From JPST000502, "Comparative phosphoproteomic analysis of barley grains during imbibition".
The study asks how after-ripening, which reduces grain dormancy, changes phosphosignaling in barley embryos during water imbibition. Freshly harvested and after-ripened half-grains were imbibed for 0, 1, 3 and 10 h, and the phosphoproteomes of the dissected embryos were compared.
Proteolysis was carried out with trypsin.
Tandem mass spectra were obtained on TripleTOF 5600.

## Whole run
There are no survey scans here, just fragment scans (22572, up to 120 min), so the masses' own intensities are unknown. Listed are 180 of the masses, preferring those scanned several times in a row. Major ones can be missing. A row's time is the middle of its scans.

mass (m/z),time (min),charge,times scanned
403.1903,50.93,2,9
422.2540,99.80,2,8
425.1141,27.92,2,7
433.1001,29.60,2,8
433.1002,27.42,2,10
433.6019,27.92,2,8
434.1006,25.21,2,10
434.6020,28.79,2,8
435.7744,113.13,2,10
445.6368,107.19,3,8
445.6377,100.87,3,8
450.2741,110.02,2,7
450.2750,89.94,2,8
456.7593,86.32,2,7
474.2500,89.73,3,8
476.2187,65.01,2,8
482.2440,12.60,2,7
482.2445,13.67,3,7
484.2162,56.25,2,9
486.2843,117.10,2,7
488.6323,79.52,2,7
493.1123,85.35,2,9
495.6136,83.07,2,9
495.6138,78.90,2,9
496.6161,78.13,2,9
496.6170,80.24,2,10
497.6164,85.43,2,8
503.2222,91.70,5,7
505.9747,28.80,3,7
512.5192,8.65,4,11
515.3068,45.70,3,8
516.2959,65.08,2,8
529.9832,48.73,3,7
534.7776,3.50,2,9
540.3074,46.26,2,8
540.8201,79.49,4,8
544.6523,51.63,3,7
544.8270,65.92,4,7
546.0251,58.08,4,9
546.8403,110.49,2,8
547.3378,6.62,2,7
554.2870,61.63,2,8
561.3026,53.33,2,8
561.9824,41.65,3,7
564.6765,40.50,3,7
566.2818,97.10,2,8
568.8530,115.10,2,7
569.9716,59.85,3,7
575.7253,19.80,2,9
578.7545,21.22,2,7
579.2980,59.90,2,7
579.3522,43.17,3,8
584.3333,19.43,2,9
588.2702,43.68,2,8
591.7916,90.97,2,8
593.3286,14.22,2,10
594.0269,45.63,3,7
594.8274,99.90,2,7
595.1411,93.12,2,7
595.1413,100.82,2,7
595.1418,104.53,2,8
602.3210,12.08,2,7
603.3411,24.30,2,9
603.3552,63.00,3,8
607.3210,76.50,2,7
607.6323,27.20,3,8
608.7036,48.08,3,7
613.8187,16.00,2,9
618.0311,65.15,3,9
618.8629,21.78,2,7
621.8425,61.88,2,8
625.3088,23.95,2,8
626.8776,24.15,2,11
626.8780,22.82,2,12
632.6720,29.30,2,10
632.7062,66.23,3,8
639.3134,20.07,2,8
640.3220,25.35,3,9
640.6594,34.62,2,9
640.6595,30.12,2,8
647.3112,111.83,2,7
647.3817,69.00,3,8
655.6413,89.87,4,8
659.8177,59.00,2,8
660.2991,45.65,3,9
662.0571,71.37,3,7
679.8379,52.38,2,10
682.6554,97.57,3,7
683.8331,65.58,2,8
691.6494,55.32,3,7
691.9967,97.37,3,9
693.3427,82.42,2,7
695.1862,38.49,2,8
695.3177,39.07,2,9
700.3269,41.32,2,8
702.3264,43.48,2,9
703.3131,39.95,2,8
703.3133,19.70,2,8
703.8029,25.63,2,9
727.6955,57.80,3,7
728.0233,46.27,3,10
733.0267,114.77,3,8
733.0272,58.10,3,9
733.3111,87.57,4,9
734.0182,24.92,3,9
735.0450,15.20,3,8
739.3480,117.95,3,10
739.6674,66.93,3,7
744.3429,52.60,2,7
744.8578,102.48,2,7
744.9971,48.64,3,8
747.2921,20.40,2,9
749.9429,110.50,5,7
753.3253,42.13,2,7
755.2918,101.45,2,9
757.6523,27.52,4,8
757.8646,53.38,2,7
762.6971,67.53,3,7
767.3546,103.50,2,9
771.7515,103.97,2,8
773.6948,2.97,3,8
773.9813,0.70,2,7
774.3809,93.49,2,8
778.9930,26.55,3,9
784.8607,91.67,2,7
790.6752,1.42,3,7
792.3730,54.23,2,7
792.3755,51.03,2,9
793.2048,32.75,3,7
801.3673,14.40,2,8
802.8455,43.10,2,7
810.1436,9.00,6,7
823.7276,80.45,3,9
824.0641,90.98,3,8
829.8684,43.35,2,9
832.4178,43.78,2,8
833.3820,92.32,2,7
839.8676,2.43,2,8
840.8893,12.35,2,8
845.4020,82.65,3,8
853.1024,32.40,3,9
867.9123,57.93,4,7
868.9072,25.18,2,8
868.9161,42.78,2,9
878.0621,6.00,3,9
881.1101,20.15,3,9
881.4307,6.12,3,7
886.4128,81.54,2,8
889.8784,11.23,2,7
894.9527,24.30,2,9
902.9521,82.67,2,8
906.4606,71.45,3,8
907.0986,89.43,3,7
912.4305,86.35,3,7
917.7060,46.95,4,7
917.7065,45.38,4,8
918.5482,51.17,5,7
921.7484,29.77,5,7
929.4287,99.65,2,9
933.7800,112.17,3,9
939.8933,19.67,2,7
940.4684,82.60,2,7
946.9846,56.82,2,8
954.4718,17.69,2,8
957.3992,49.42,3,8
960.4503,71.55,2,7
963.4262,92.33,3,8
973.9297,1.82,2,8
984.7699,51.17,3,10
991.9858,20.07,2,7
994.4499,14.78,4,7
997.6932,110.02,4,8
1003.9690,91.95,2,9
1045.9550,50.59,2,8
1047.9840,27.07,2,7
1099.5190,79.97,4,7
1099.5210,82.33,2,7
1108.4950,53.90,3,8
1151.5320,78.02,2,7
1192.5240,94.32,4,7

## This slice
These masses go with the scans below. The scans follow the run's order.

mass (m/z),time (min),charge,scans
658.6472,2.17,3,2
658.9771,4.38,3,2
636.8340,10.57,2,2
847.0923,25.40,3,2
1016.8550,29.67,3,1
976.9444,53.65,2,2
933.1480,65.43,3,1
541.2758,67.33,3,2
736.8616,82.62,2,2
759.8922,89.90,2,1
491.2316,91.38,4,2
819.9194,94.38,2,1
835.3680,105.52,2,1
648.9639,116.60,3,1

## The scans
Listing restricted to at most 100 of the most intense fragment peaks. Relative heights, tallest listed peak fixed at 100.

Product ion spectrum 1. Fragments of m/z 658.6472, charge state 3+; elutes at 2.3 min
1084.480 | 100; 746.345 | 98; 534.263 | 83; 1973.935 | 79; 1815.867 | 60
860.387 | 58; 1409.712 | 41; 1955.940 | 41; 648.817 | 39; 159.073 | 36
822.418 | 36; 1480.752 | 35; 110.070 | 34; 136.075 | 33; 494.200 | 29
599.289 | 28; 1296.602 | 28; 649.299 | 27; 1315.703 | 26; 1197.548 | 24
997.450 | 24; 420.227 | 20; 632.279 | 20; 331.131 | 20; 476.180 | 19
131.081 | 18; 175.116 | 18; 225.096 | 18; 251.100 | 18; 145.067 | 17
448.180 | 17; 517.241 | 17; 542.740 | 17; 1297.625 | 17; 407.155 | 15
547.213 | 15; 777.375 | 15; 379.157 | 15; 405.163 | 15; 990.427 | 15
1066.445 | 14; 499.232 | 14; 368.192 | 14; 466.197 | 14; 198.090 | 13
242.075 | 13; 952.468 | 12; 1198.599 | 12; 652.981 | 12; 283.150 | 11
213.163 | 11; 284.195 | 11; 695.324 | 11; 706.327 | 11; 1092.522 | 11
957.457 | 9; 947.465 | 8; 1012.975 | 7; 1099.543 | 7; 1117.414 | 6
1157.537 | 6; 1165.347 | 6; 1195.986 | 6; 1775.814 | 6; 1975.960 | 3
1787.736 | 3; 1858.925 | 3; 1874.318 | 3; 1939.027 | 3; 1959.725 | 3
Annotated peaks: 175.12 [y1], 420.23 [y4], 534.26 [y5], 649.30 [y6], 746.35 [y7], 860.39 [y8], 997.45 [y9], 499.23 [y9++], 1084.48 [y10], 542.74 [y10++], 1197.55 [y11], 599.29 [y11++], 648.82 [y12++], 1409.71 [y13], 1480.75 [y14], 822.42 [y15++], 1815.87 [y17], 331.13 [b4], 777.38 [b8], 517.24 [y5-NH3], 198.09 [b3-H2O], 476.18 [b5-H2O], 547.21 [b6-H2O], 131.08 [a2], 652.98 [parent-NH3+++], 1973.94 [parent], 407.16 [internal GDYA], 110.07 [H immonium], 136.08 [Y immonium]
Rank 1: ASGDYAIVISHNPDNGTSR
Posterior probability: 0.99
Close rivals: -

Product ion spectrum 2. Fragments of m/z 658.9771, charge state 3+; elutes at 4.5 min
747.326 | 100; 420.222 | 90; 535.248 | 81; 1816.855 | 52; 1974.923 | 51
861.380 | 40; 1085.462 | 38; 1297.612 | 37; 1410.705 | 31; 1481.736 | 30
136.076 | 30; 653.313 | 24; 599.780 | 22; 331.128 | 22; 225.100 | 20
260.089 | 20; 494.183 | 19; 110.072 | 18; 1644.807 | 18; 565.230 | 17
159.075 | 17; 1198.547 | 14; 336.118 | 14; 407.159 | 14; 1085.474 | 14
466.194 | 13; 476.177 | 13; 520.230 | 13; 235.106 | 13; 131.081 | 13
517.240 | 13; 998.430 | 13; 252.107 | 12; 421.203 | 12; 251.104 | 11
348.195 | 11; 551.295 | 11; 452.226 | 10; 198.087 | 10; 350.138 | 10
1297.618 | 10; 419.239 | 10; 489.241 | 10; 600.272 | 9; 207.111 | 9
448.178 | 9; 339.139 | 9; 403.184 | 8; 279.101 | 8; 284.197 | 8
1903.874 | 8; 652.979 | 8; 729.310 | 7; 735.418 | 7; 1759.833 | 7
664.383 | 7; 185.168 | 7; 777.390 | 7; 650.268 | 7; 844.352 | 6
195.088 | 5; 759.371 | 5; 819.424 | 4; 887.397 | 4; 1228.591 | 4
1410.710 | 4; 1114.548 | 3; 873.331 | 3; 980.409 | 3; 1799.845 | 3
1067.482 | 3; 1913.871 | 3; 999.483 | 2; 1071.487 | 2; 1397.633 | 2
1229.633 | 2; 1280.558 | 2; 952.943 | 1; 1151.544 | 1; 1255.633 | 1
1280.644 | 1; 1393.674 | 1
Against scan 1, the neutral mass is about 0.99 Da heavier. The peaks in common include scan 1's b4, b8 and y4. Shifted by that mass: that scan's y5 to 535.25, y7 to 747.33, y8 to 861.38, y9 to 998.43, y10 to 1085.46.
Annotated peaks: 420.22 [y4], 535.25 [y5], 650.27 [y6], 747.33 [y7], 861.38 [y8], 998.43 [y9], 1085.46 [y10], 1198.55 [y11], 599.78 [y11++], 1297.61 [y12], 1410.71 [y13], 1481.74 [y14], 1644.81 [y15], 1759.83 [y16], 1816.86 [y17], 1903.87 [y18], 159.08 [b2], 331.13 [b4], 494.18 [b5], 565.23 [b6], 777.39 [b8], 1114.55 [b11], 1228.59 [b12], 517.24 [y5-H2O], 729.31 [y7-H2O], 844.35 [y8-NH3], 980.41 [y9-H2O], 1393.67 [y13-NH3], 1799.85 [y17-NH3], 198.09 [b3-H2O], 476.18 [b5-H2O], 759.37 [b8-H2O], 131.08 [a2], 466.19 [a5], 652.98 [parent-H2O+++], 653.31 [parent-NH3+++], 1974.92 [parent], 207.11 [internal YA-CO], 225.10 [internal SH], 235.11 [internal YA], 260.09 [internal SGD], 284.20 [internal AIV], 336.12 [internal GDY], 348.20 [internal YAI], 350.14 [internal DYA], 407.16 [internal GDYA], 452.23 [internal ISHN], 110.07 [H immonium], 136.08 [Y immonium]
Rank 1: ASGDYAIVISHNPDN[Deamidated]GTSR
Posterior probability: 0.90
Close rivals: -

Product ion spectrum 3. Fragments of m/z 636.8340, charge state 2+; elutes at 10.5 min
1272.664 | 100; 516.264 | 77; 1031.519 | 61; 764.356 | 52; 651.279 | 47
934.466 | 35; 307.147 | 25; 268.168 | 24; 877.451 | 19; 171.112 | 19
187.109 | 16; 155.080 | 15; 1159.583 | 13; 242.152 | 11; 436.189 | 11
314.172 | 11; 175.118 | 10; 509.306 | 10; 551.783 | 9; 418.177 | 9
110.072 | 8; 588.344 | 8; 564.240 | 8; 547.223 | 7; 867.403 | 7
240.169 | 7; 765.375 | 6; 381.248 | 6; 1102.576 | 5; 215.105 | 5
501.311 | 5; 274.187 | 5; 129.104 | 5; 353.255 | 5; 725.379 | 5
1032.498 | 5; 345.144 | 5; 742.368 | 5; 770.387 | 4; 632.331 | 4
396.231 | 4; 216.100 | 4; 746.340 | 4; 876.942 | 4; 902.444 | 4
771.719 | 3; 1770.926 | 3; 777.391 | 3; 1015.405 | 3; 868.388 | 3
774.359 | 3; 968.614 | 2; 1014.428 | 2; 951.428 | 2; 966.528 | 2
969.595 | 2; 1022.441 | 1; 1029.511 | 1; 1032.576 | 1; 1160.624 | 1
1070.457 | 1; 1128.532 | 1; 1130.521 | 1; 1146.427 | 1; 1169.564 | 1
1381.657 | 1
Annotated peaks: 307.15 [y2], 436.19 [y3], 564.24 [y4], 651.28 [y5], 764.36 [y6], 877.45 [y7], 934.47 [y8], 1031.52 [y9], 516.26 [y9++], 1102.58 [y10], 551.78 [y10++], 1159.58 [y11], 171.11 [b2], 242.15 [b3], 396.23 [b5], 509.31 [b6], 966.53 [b10], 129.10 [y1-H2O], 418.18 [y3-H2O], 547.22 [y4-NH3], 746.34 [y6-H2O], 1272.66 [parent], 155.08 [internal PG], 216.10 [internal SQ], 268.17 [internal PGI], 345.14 [internal SQE], 381.25 [internal PGIL]
Rank 1: IGAPGILSQEC[Carbamidomethyl]K
Posterior probability: 0.99
Close rivals: -

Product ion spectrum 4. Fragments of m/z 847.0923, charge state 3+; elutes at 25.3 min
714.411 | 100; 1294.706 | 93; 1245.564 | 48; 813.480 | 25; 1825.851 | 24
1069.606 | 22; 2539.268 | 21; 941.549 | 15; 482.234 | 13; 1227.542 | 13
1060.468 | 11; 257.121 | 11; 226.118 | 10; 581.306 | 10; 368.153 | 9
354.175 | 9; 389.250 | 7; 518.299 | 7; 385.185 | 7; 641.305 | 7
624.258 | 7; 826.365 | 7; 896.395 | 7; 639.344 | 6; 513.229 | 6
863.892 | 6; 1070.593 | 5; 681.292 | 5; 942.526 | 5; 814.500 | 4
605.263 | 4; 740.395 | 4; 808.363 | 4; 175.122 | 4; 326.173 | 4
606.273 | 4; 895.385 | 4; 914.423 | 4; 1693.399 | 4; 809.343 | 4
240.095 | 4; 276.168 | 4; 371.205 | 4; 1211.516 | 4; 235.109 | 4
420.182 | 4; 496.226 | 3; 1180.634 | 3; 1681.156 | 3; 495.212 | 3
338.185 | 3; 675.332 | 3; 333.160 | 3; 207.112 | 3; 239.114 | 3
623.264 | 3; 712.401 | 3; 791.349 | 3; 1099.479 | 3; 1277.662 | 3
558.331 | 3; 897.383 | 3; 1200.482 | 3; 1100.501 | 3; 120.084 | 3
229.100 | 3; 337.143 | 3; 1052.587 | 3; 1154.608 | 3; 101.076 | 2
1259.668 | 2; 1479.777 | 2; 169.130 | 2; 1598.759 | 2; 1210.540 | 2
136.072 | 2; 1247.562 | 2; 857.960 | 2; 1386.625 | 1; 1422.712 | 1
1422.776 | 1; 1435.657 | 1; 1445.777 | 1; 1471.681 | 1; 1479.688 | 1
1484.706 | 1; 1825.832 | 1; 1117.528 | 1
Annotated peaks: 175.12 [y1], 276.17 [y2], 389.25 [y3], 518.30 [y4], 714.41 [y6], 813.48 [y7], 941.55 [y8], 1069.61 [y9], 1294.71 [y11], 1422.78 [y12], 1479.78 [y13], 740.40 [y13++], 257.12 [b2], 385.19 [b3], 641.31 [b5], 826.37 [b7], 1060.47 [b9], 1245.56 [b11], 1598.76 [b14], 1825.85 [b16], 1052.59 [y9-NH3], 1180.63 [y10-NH3], 1277.66 [y11-NH3], 639.34 [y11-NH3++], 239.11 [b2-H2O], 240.10 [b2-NH3], 368.15 [b3-NH3], 681.29 [b6-NH3], 808.36 [b7-H2O], 809.34 [b7-NH3], 895.39 [b8-H2O], 896.40 [b8-NH3], 1099.48 [b10-H2O], 1227.54 [b11-H2O], 2539.27 [parent], 207.11 [internal SF-CO], 226.12 [internal QP], 235.11 [internal SF], 326.17 [internal PVE], 354.18 [internal QPQ], 482.23 [internal QPQQ], 581.31 [internal PQQQV], 120.08 [F immonium]
Rank 1: QQQQQGQSFGQPQQQVPVEITR
Posterior probability: 0.75
Close rivals: -

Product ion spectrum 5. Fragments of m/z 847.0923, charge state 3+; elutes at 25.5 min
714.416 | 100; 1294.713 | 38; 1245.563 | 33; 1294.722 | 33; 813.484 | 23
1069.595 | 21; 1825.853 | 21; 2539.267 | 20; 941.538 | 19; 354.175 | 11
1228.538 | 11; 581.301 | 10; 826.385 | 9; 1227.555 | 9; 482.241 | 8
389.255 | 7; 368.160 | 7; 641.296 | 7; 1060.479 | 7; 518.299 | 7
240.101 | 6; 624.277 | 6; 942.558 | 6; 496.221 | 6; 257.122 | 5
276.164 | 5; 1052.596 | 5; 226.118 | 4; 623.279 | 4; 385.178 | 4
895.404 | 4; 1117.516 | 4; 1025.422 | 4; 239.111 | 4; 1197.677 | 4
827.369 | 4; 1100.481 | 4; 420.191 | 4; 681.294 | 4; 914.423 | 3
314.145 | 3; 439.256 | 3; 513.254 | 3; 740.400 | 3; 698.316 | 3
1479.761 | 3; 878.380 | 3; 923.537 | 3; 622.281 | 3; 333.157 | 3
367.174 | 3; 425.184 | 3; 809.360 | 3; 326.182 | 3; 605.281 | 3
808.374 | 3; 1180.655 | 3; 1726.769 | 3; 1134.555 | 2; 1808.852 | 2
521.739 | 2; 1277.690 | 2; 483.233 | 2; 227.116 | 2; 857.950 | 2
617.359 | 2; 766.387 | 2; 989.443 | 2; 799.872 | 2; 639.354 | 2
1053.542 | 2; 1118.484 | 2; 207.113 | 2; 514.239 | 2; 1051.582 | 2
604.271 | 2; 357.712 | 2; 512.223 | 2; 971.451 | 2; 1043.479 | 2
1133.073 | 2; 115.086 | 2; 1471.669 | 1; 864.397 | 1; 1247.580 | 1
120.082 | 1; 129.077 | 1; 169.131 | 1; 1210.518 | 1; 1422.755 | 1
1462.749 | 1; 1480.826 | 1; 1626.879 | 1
Annotated peaks: 276.16 [y2], 389.26 [y3], 518.30 [y4], 617.36 [y5], 714.42 [y6], 357.71 [y6++], 813.48 [y7], 941.54 [y8], 1069.60 [y9], 1197.68 [y10], 1294.71 [y11], 1422.76 [y12], 740.40 [y13++], 1626.88 [y14], 257.12 [b2], 385.18 [b3], 641.30 [b5], 698.32 [b6], 826.39 [b7], 1060.48 [b9], 1117.52 [b10], 1245.56 [b11], 1726.77 [b15], 1825.85 [b16], 923.54 [y8-H2O], 1051.58 [y9-H2O], 1180.66 [y10-NH3], 1277.69 [y11-NH3], 639.35 [y11-NH3++], 1462.75 [y13-NH3], 1133.07 [y20-H2O++], 239.11 [b2-H2O], 240.10 [b2-NH3], 367.17 [b3-H2O], 368.16 [b3-NH3], 496.22 [b4-NH3], 623.28 [b5-H2O], 624.28 [b5-NH3], 681.29 [b6-NH3], 808.37 [b7-H2O], 809.36 [b7-NH3], 895.40 [b8-H2O], 1100.48 [b10-NH3], 1227.56 [b11-H2O], 1228.54 [b11-NH3], 1808.85 [b16-NH3], 2539.27 [parent], 226.12 [internal QP], 314.15 [internal QQG], 333.16 [internal FGQ], 354.18 [internal QPQ], 439.26 [internal PVEI], 581.30 [internal PQQQV], 120.08 [F immonium]
Rank 1: QQQQQGQSFGQPQQQVPVEITR
Posterior probability: 0.75
Close rivals: -

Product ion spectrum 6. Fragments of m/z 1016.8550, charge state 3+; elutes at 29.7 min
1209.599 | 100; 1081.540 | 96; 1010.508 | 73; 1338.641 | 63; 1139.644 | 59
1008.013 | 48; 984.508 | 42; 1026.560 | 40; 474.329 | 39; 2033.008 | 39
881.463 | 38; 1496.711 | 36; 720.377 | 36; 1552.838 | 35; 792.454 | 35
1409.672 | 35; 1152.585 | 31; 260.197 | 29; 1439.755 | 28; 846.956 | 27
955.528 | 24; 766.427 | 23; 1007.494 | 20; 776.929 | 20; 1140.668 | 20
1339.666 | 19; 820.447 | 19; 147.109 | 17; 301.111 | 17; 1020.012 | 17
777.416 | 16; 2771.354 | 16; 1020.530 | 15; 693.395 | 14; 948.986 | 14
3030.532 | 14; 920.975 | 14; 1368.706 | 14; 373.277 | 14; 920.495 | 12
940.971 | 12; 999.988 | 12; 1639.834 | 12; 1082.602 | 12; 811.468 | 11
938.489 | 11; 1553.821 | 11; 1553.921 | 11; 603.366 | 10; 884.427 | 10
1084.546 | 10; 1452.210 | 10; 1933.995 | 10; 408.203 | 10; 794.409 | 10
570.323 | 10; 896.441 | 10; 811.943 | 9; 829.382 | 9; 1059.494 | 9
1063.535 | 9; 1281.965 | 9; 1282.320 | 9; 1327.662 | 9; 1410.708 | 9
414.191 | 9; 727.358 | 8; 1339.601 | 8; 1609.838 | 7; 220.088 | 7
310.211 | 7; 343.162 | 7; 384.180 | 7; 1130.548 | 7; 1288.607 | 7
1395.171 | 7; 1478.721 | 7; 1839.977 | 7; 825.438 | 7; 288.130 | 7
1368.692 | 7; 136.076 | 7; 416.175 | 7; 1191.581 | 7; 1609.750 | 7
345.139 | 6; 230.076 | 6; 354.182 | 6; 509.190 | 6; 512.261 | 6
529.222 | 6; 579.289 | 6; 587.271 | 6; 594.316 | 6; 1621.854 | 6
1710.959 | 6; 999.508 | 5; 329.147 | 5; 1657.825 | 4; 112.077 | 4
Annotated peaks: 260.20 [y2], 373.28 [y3], 474.33 [y4], 603.37 [y5], 766.43 [y6], 881.46 [y7], 1010.51 [y8], 1081.54 [y9], 1152.59 [y10], 1209.60 [y11], 1338.64 [y12], 1409.67 [y13], 1496.71 [y14], 310.21 [b3], 693.40 [b7], 792.45 [b8], 955.53 [b9], 1026.56 [b10], 1139.64 [b11], 1368.71 [b13], 1439.76 [b14], 1552.84 [b15], 1839.98 [b18], 1063.54 [y9-H2O], 1191.58 [y11-H2O], 1478.72 [y14-H2O], 938.49 [b9-NH3], 1621.85 [b16-H2O], 2771.35 [b27-H2O], 230.08 [internal ND], 329.15 [internal AEGA], 343.16 [internal IND], 345.14 [internal SAEG], 509.19 [internal DYET], 136.08 [Y immonium]
Rank 1: VPIPTGQVYAINDALSAEGAAEDYETILK
Posterior probability: 0.95
Close rivals: -

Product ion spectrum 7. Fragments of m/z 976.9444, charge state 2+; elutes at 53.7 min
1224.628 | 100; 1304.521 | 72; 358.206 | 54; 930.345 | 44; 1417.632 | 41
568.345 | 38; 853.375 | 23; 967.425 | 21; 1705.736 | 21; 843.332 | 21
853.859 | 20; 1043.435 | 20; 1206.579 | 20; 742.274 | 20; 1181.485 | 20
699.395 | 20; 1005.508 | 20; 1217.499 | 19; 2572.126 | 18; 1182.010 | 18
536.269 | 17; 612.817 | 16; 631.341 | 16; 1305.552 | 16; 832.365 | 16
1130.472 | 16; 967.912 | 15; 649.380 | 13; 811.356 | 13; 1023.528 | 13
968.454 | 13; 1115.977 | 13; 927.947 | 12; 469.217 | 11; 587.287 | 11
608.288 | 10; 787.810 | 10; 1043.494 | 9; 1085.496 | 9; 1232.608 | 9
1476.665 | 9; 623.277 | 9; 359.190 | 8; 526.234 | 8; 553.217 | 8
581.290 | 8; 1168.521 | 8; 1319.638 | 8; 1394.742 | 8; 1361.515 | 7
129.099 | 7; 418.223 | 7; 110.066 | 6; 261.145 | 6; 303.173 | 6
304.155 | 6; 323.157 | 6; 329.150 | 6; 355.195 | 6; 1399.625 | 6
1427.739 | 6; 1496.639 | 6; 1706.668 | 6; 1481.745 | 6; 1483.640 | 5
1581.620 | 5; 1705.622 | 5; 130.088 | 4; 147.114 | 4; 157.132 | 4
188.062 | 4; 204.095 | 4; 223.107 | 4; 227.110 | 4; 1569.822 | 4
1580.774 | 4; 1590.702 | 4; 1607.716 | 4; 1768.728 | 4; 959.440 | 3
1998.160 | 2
Annotated peaks: 742.27 [y6], 843.33 [y7], 930.35 [y8], 1043.44 [y9], 1130.47 [y10], 1217.50 [y11], 1304.52 [y12], 1417.63 [y13], 536.27 [b5], 1023.53 [b10], 832.37 [y8-H3PO4], 1319.64 [y13-H3PO4], 1399.63 [y13-H2O], 355.20 [b4-H2O], 631.34 [b6-H2O], 1005.51 [b10-H2O], 157.13 [a2], 927.95 [parent-H3PO4++]
Rank 1: AISTYLSSSLSTSES[Phospho]PSR
Posterior probability: 0.60
Close rivals: AISTYLSSSLSTSESPS[Phospho]R, probability 0.25
Too few site-determining ions to place the modification firmly.

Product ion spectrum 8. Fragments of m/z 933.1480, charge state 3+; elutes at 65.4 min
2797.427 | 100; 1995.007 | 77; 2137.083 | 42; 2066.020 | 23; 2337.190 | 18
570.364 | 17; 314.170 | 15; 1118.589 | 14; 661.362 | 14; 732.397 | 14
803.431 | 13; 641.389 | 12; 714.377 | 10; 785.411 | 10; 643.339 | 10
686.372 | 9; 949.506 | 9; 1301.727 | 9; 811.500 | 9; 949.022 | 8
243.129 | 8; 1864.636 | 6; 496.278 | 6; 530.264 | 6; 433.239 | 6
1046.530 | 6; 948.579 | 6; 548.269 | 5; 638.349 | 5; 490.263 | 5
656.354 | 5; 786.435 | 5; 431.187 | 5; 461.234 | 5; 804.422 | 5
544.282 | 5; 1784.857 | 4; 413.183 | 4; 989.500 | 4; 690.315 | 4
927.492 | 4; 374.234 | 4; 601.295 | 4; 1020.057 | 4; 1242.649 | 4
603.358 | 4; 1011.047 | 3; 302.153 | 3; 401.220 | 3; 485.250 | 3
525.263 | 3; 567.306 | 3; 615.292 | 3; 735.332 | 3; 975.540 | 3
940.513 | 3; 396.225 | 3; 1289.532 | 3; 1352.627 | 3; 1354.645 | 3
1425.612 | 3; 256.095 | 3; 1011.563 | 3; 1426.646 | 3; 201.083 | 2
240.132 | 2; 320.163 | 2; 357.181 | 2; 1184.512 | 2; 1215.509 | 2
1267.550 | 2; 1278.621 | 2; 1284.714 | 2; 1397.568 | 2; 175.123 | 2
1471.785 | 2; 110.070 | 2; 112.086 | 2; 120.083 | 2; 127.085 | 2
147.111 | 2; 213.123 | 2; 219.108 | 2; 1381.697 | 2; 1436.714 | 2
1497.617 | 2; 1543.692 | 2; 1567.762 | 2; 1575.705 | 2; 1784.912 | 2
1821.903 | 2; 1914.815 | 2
Annotated peaks: 147.11 [y1], 374.23 [y4], 570.36 [y6], 641.39 [y7], 811.50 [y9], 948.58 [y10], 1301.73 [y13], 1784.86 [y17], 1995.01 [y19], 2066.02 [y20], 2137.08 [y21], 1118.59 [y22++], 2337.19 [y23], 1242.65 [y24++], 314.17 [b3], 461.23 [b4], 661.36 [b6], 732.40 [b7], 803.43 [b8], 1284.71 [y13-NH3], 1471.79 [y15-H3PO4], 949.02 [y19-H3PO4++], 989.50 [y19-NH3++], 1020.06 [y21-H3PO4++], 544.28 [b5-H2O], 643.34 [b6-H2O], 714.38 [b7-H2O], 785.41 [b8-H2O], 2797.43 [parent], 240.13 [internal AAP], 320.16 [internal AFT], 110.07 [H immonium], 120.08 [F immonium]
Rank 1: IEAFTVAAPISQTS[Phospho]PQQHAVAPVGVAK
Posterior probability: 0.75
Close rivals: IEAFTVAAPISQT[Phospho]SPQQHAVAPVGVAK, probability 0.15; IEAFTVAAPIS[Phospho]QTSPQQHAVAPVGVAK, probability 0.10
Too few site-determining ions to place the modification firmly.

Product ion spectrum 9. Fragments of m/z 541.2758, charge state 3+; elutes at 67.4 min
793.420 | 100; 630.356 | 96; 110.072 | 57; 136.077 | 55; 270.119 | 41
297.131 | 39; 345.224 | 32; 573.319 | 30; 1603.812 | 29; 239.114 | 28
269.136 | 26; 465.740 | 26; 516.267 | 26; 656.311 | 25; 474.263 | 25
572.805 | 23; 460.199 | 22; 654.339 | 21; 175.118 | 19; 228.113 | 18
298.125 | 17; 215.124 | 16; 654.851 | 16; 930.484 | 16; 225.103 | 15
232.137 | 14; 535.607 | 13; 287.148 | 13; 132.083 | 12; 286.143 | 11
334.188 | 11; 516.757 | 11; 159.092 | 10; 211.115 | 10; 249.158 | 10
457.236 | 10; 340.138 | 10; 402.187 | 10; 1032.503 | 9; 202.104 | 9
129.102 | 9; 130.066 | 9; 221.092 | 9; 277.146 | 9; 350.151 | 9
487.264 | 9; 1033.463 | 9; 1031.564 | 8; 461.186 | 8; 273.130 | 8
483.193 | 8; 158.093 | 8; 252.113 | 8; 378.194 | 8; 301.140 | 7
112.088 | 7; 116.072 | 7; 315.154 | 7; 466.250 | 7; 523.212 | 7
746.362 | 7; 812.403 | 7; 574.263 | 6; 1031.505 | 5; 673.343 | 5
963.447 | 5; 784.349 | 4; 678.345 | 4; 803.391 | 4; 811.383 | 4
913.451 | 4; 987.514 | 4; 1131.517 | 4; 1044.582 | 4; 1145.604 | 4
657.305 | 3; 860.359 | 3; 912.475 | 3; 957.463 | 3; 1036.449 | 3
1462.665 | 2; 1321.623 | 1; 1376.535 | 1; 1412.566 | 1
Annotated peaks: 175.12 [y1], 232.14 [y2], 345.22 [y3], 474.26 [y4], 630.36 [y6], 793.42 [y7], 930.48 [y8], 465.74 [y8++], 516.27 [y9++], 572.81 [y10++], 654.34 [y11++], 158.09 [y1-NH3], 457.24 [y4-NH3], 912.48 [y8-H2O], 913.45 [y8-NH3], 297.13 [b2-H2O], 460.20 [b3-H2O], 461.19 [b3-NH3], 574.26 [b4-NH3], 811.38 [b6-H2O], 1131.52 [b9-NH3], 287.15 [a2], 535.61 [parent-NH3+++], 221.09 [internal YG], 239.11 [internal TH], 350.15 [internal WY], 110.07 [H immonium], 112.09 [R-NH3 immonium], 136.08 [Y immonium], 159.09 [W immonium]
Rank 1: QWYLTHYGVEIGR
Posterior probability: 0.99
Close rivals: -

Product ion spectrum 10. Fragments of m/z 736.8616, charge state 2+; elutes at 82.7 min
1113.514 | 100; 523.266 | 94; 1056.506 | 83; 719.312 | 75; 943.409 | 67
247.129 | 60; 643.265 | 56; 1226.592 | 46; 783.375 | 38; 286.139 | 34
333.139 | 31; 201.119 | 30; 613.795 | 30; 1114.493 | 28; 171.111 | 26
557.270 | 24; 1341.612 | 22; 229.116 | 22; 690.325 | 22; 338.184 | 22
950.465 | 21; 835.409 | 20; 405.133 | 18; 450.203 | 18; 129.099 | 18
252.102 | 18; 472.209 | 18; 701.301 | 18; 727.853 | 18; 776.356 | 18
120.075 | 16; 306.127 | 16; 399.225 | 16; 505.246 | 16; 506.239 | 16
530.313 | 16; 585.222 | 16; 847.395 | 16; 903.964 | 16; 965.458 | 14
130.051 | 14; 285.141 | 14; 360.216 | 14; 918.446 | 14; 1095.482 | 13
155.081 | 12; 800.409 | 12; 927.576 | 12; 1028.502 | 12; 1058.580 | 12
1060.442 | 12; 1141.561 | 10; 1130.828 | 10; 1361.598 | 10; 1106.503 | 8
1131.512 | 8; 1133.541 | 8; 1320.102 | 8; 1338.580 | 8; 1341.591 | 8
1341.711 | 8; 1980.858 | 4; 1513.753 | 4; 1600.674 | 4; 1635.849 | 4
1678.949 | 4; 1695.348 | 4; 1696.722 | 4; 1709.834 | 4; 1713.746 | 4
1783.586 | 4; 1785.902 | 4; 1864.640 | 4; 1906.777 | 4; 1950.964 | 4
Annotated peaks: 247.13 [y2], 360.22 [y3], 530.31 [y5], 950.47 [y8], 338.18 [b3], 523.27 [b5], 783.38 [b7], 943.41 [b8], 472.21 [b8++], 1056.51 [b9], 1113.51 [b10], 557.27 [b10++], 1226.59 [b11], 613.80 [b11++], 1341.61 [b12], 229.12 [y2-H2O], 399.23 [y4-H2O], 835.41 [y7-H2O], 505.25 [b5-H2O], 506.24 [b5-NH3], 1095.48 [b10-H2O], 1028.50 [a9], 727.85 [parent-H2O++], 171.11 [internal LG], 286.14 [internal GLD]
Rank 1: TVHNAPYC[Carbamidomethyl]LGLDI
Posterior probability: 0.99
Close rivals: -

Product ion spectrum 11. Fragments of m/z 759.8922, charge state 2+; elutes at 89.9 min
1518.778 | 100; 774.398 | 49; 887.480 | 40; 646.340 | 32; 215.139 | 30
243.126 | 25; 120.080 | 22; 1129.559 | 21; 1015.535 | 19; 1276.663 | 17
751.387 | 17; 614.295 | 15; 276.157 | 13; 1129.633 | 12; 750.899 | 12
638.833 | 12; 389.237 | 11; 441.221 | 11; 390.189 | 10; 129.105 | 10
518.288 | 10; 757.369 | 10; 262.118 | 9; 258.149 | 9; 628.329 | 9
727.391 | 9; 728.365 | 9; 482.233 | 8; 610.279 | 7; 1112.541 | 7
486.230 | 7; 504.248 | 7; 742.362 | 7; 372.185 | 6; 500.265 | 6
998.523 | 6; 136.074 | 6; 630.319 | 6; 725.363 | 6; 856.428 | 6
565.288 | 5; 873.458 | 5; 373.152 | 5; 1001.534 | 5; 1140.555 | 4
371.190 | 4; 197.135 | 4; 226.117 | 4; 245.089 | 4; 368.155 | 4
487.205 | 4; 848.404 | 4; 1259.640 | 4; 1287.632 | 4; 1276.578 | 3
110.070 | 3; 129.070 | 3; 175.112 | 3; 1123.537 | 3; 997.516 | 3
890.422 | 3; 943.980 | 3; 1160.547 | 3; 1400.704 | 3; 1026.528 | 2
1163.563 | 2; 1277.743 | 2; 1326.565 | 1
Annotated peaks: 276.16 [y2], 389.24 [y3], 518.29 [y4], 646.34 [y5], 774.40 [y6], 887.48 [y7], 1015.54 [y8], 565.29 [y9++], 1276.66 [y10], 638.83 [y10++], 504.25 [b4], 873.46 [b7], 258.15 [y2-H2O], 500.27 [y4-H2O], 628.33 [y5-H2O], 757.37 [y6-NH3], 997.52 [y8-H2O], 998.52 [y8-NH3], 1259.64 [y10-NH3], 630.32 [y10-NH3++], 372.19 [b3-H2O], 486.23 [b4-H2O], 614.30 [b5-H2O], 727.39 [b6-H2O], 728.37 [b6-NH3], 856.43 [b7-NH3], 1112.54 [b9-H2O], 215.14 [a2], 750.90 [parent-H2O++], 751.39 [parent-NH3++], 1518.78 [parent], 262.12 [internal FN], 371.19 [internal QEL], 120.08 [F immonium]
Rank 1: EIFNQIQQELEK
Posterior probability: 0.99
Close rivals: -

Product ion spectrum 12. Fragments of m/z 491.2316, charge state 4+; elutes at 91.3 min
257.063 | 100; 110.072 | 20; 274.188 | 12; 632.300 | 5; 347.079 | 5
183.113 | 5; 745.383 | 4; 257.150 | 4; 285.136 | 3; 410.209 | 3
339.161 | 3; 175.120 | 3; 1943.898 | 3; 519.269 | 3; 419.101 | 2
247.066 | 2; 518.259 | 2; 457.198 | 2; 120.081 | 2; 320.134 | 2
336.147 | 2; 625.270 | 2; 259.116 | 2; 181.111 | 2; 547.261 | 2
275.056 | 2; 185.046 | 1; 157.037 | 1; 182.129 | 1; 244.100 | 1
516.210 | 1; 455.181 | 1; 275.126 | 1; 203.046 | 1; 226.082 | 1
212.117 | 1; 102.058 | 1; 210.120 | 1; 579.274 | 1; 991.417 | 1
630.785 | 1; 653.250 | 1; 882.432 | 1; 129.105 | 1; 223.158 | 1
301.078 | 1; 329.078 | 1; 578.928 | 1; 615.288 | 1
Annotated peaks: 175.12 [y1], 274.19 [y2], 518.26 [y4], 632.30 [y5], 745.38 [y6], 882.43 [y7], 630.79 [y10++], 578.93 [y14+++], 210.12 [b2-H2O], 339.16 [b3-H2O], 410.21 [b4-H2O], 547.26 [b5-H2O], 991.42 [b8-H2O], 110.07 [H immonium], 120.08 [F immonium]
Rank 1: QVEAHHFC[Carbamidomethyl]AHLNEDVR
Posterior probability: 0.99
Close rivals: -

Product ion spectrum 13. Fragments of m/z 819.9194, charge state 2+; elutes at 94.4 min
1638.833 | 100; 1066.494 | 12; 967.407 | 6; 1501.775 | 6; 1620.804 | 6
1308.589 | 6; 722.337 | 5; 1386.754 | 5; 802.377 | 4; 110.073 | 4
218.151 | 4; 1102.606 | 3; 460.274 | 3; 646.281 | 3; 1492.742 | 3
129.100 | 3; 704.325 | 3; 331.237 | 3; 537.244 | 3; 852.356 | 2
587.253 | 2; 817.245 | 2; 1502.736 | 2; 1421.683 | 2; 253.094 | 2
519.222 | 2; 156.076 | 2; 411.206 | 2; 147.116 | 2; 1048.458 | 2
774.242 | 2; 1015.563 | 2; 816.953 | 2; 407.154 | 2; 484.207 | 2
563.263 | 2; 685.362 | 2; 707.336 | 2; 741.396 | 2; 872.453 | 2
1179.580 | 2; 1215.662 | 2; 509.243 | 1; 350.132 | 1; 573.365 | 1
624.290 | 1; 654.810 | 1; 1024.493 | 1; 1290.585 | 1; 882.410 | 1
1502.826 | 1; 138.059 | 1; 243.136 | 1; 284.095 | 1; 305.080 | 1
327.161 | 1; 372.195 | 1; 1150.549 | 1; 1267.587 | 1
Annotated peaks: 218.15 [y2], 331.24 [y3], 460.27 [y4], 573.37 [y5], 1015.56 [y9], 1102.61 [y10], 1215.66 [y11], 1386.75 [y13], 1501.78 [y14], 253.09 [b2], 537.24 [b5], 967.41 [b9], 484.21 [b9++], 1066.49 [b10], 1179.58 [b11], 1308.59 [b12], 654.81 [b12++], 1421.68 [b13], 1492.74 [b14], 685.36 [y13-NH3++], 519.22 [b5-H2O], 1048.46 [b10-H2O], 1290.59 [b12-H2O], 646.28 [b12-NH3++], 1638.83 [parent], 110.07 [H immonium]
Rank 1: HN[Deamidated]GNISLDDVIEIAK
Posterior probability: 0.99
Close rivals: -

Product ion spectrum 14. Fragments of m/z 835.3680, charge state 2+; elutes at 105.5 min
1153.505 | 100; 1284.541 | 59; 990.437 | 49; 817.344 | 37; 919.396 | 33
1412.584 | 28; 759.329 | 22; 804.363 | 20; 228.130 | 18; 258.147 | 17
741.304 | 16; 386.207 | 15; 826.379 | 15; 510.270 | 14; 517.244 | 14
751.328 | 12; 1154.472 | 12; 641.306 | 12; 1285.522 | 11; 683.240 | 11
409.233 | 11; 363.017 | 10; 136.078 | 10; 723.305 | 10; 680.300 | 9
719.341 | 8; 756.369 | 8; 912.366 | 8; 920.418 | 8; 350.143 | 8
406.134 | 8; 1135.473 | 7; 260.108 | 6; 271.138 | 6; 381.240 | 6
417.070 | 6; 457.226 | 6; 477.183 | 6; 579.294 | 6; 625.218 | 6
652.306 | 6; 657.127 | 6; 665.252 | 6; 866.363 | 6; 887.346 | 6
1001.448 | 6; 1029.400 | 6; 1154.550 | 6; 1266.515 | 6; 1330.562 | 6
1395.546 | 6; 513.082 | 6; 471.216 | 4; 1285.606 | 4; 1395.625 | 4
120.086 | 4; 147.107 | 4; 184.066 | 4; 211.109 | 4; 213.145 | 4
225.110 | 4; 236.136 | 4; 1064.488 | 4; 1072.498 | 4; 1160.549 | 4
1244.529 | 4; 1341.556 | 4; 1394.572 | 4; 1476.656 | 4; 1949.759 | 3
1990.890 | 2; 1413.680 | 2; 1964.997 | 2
Annotated peaks: 510.27 [y4], 641.31 [y5], 804.36 [y6], 919.40 [y7], 990.44 [y8], 1153.51 [y9], 1284.54 [y10], 1412.58 [y11], 258.15 [b3], 386.21 [b4], 517.24 [b5], 680.30 [b6], 866.36 [b8], 1135.47 [y9-H2O], 1266.52 [y10-H2O], 1394.57 [y11-H2O], 1395.55 [y11-NH3], 1330.56 [b12-H2O], 826.38 [parent-H2O++], 260.11 [internal QM], 136.08 [Y immonium]
Rank 1: SAVQMYADYMTSFR
Posterior probability: 0.99
Close rivals: -

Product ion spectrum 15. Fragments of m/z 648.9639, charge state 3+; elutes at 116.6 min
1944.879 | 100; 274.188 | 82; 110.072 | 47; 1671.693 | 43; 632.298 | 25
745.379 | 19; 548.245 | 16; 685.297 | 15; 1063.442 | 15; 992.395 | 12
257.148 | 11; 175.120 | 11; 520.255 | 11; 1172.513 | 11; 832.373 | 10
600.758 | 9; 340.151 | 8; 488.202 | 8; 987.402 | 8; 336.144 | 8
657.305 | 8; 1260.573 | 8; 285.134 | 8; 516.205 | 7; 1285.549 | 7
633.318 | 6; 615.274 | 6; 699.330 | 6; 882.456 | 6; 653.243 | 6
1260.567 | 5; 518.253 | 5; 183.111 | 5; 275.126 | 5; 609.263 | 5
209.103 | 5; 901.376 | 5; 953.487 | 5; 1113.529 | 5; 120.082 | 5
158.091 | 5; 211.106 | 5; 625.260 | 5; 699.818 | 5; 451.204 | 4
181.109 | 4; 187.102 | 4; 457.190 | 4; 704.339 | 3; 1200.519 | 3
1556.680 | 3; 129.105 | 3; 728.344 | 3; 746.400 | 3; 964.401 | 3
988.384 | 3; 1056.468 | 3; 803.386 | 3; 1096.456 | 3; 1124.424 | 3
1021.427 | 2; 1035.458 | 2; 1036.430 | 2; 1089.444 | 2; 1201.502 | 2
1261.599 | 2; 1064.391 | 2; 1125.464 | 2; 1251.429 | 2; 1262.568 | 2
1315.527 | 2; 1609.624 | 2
Relative to scan 12, the neutral mass is about 17.03 Da lighter. The peaks in common include that scan's y1, y2, y4, y5 and y6.
Annotated peaks: 175.12 [y1], 274.19 [y2], 518.25 [y4], 632.30 [y5], 745.38 [y6], 882.46 [y7], 953.49 [y8], 1113.53 [y9], 1260.57 [y10], 699.33 [y11++], 803.39 [y13++], 211.11 [b2], 340.15 [b3], 548.25 [b5], 685.30 [b6], 832.37 [b7], 992.40 [b8], 1063.44 [b9], 1200.52 [b10], 600.76 [b10++], 657.31 [b11++], 1556.68 [b13], 1671.69 [b14], 158.09 [y1-NH3], 615.27 [y5-NH3], 728.34 [y6-NH3], 488.20 [b8-NH3++], 183.11 [a2], 520.26 [a5], 1172.51 [a10], 1944.88 [parent], 181.11 [internal AH-CO], 209.10 [internal AH], 275.13 [internal HH], 285.13 [internal HF], 516.21 [internal HFC[Carbamidomethyl]A], 110.07 [H immonium], 120.08 [F immonium]
Rank 1: [Gln->pyro-Glu]-QVEAHHFC[Carbamidomethyl]AHLNEDVR
Posterior probability: 0.99
Close rivals: -

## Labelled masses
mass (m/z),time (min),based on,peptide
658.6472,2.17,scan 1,ASGDYAIVISHNPDNGTSR
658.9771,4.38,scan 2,ASGDYAIVISHNPDN[Deamidated]GTSR
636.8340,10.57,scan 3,IGAPGILSQEC[Carbamidomethyl]K
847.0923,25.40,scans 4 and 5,QQQQQGQSFGQPQQQVPVEITR (uncertain)
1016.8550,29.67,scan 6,VPIPTGQVYAINDALSAEGAAEDYETILK
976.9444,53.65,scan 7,AISTYLSSSLSTSES[Phospho]PSR (site uncertain)
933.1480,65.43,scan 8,IEAFTVAAPISQTS[Phospho]PQQHAVAPVGVAK (site uncertain)
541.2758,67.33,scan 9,QWYLTHYGVEIGR
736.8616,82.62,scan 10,TVHNAPYC[Carbamidomethyl]LGLDI
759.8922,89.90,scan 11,EIFNQIQQELEK
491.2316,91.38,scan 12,QVEAHHFC[Carbamidomethyl]AHLNEDVR
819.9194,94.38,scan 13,HN[Deamidated]GNISLDDVIEIAK
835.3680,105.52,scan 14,SAVQMYADYMTSFR
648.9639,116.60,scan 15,[Gln->pyro-Glu]-QVEAHHFC[Carbamidomethyl]AHLNEDVR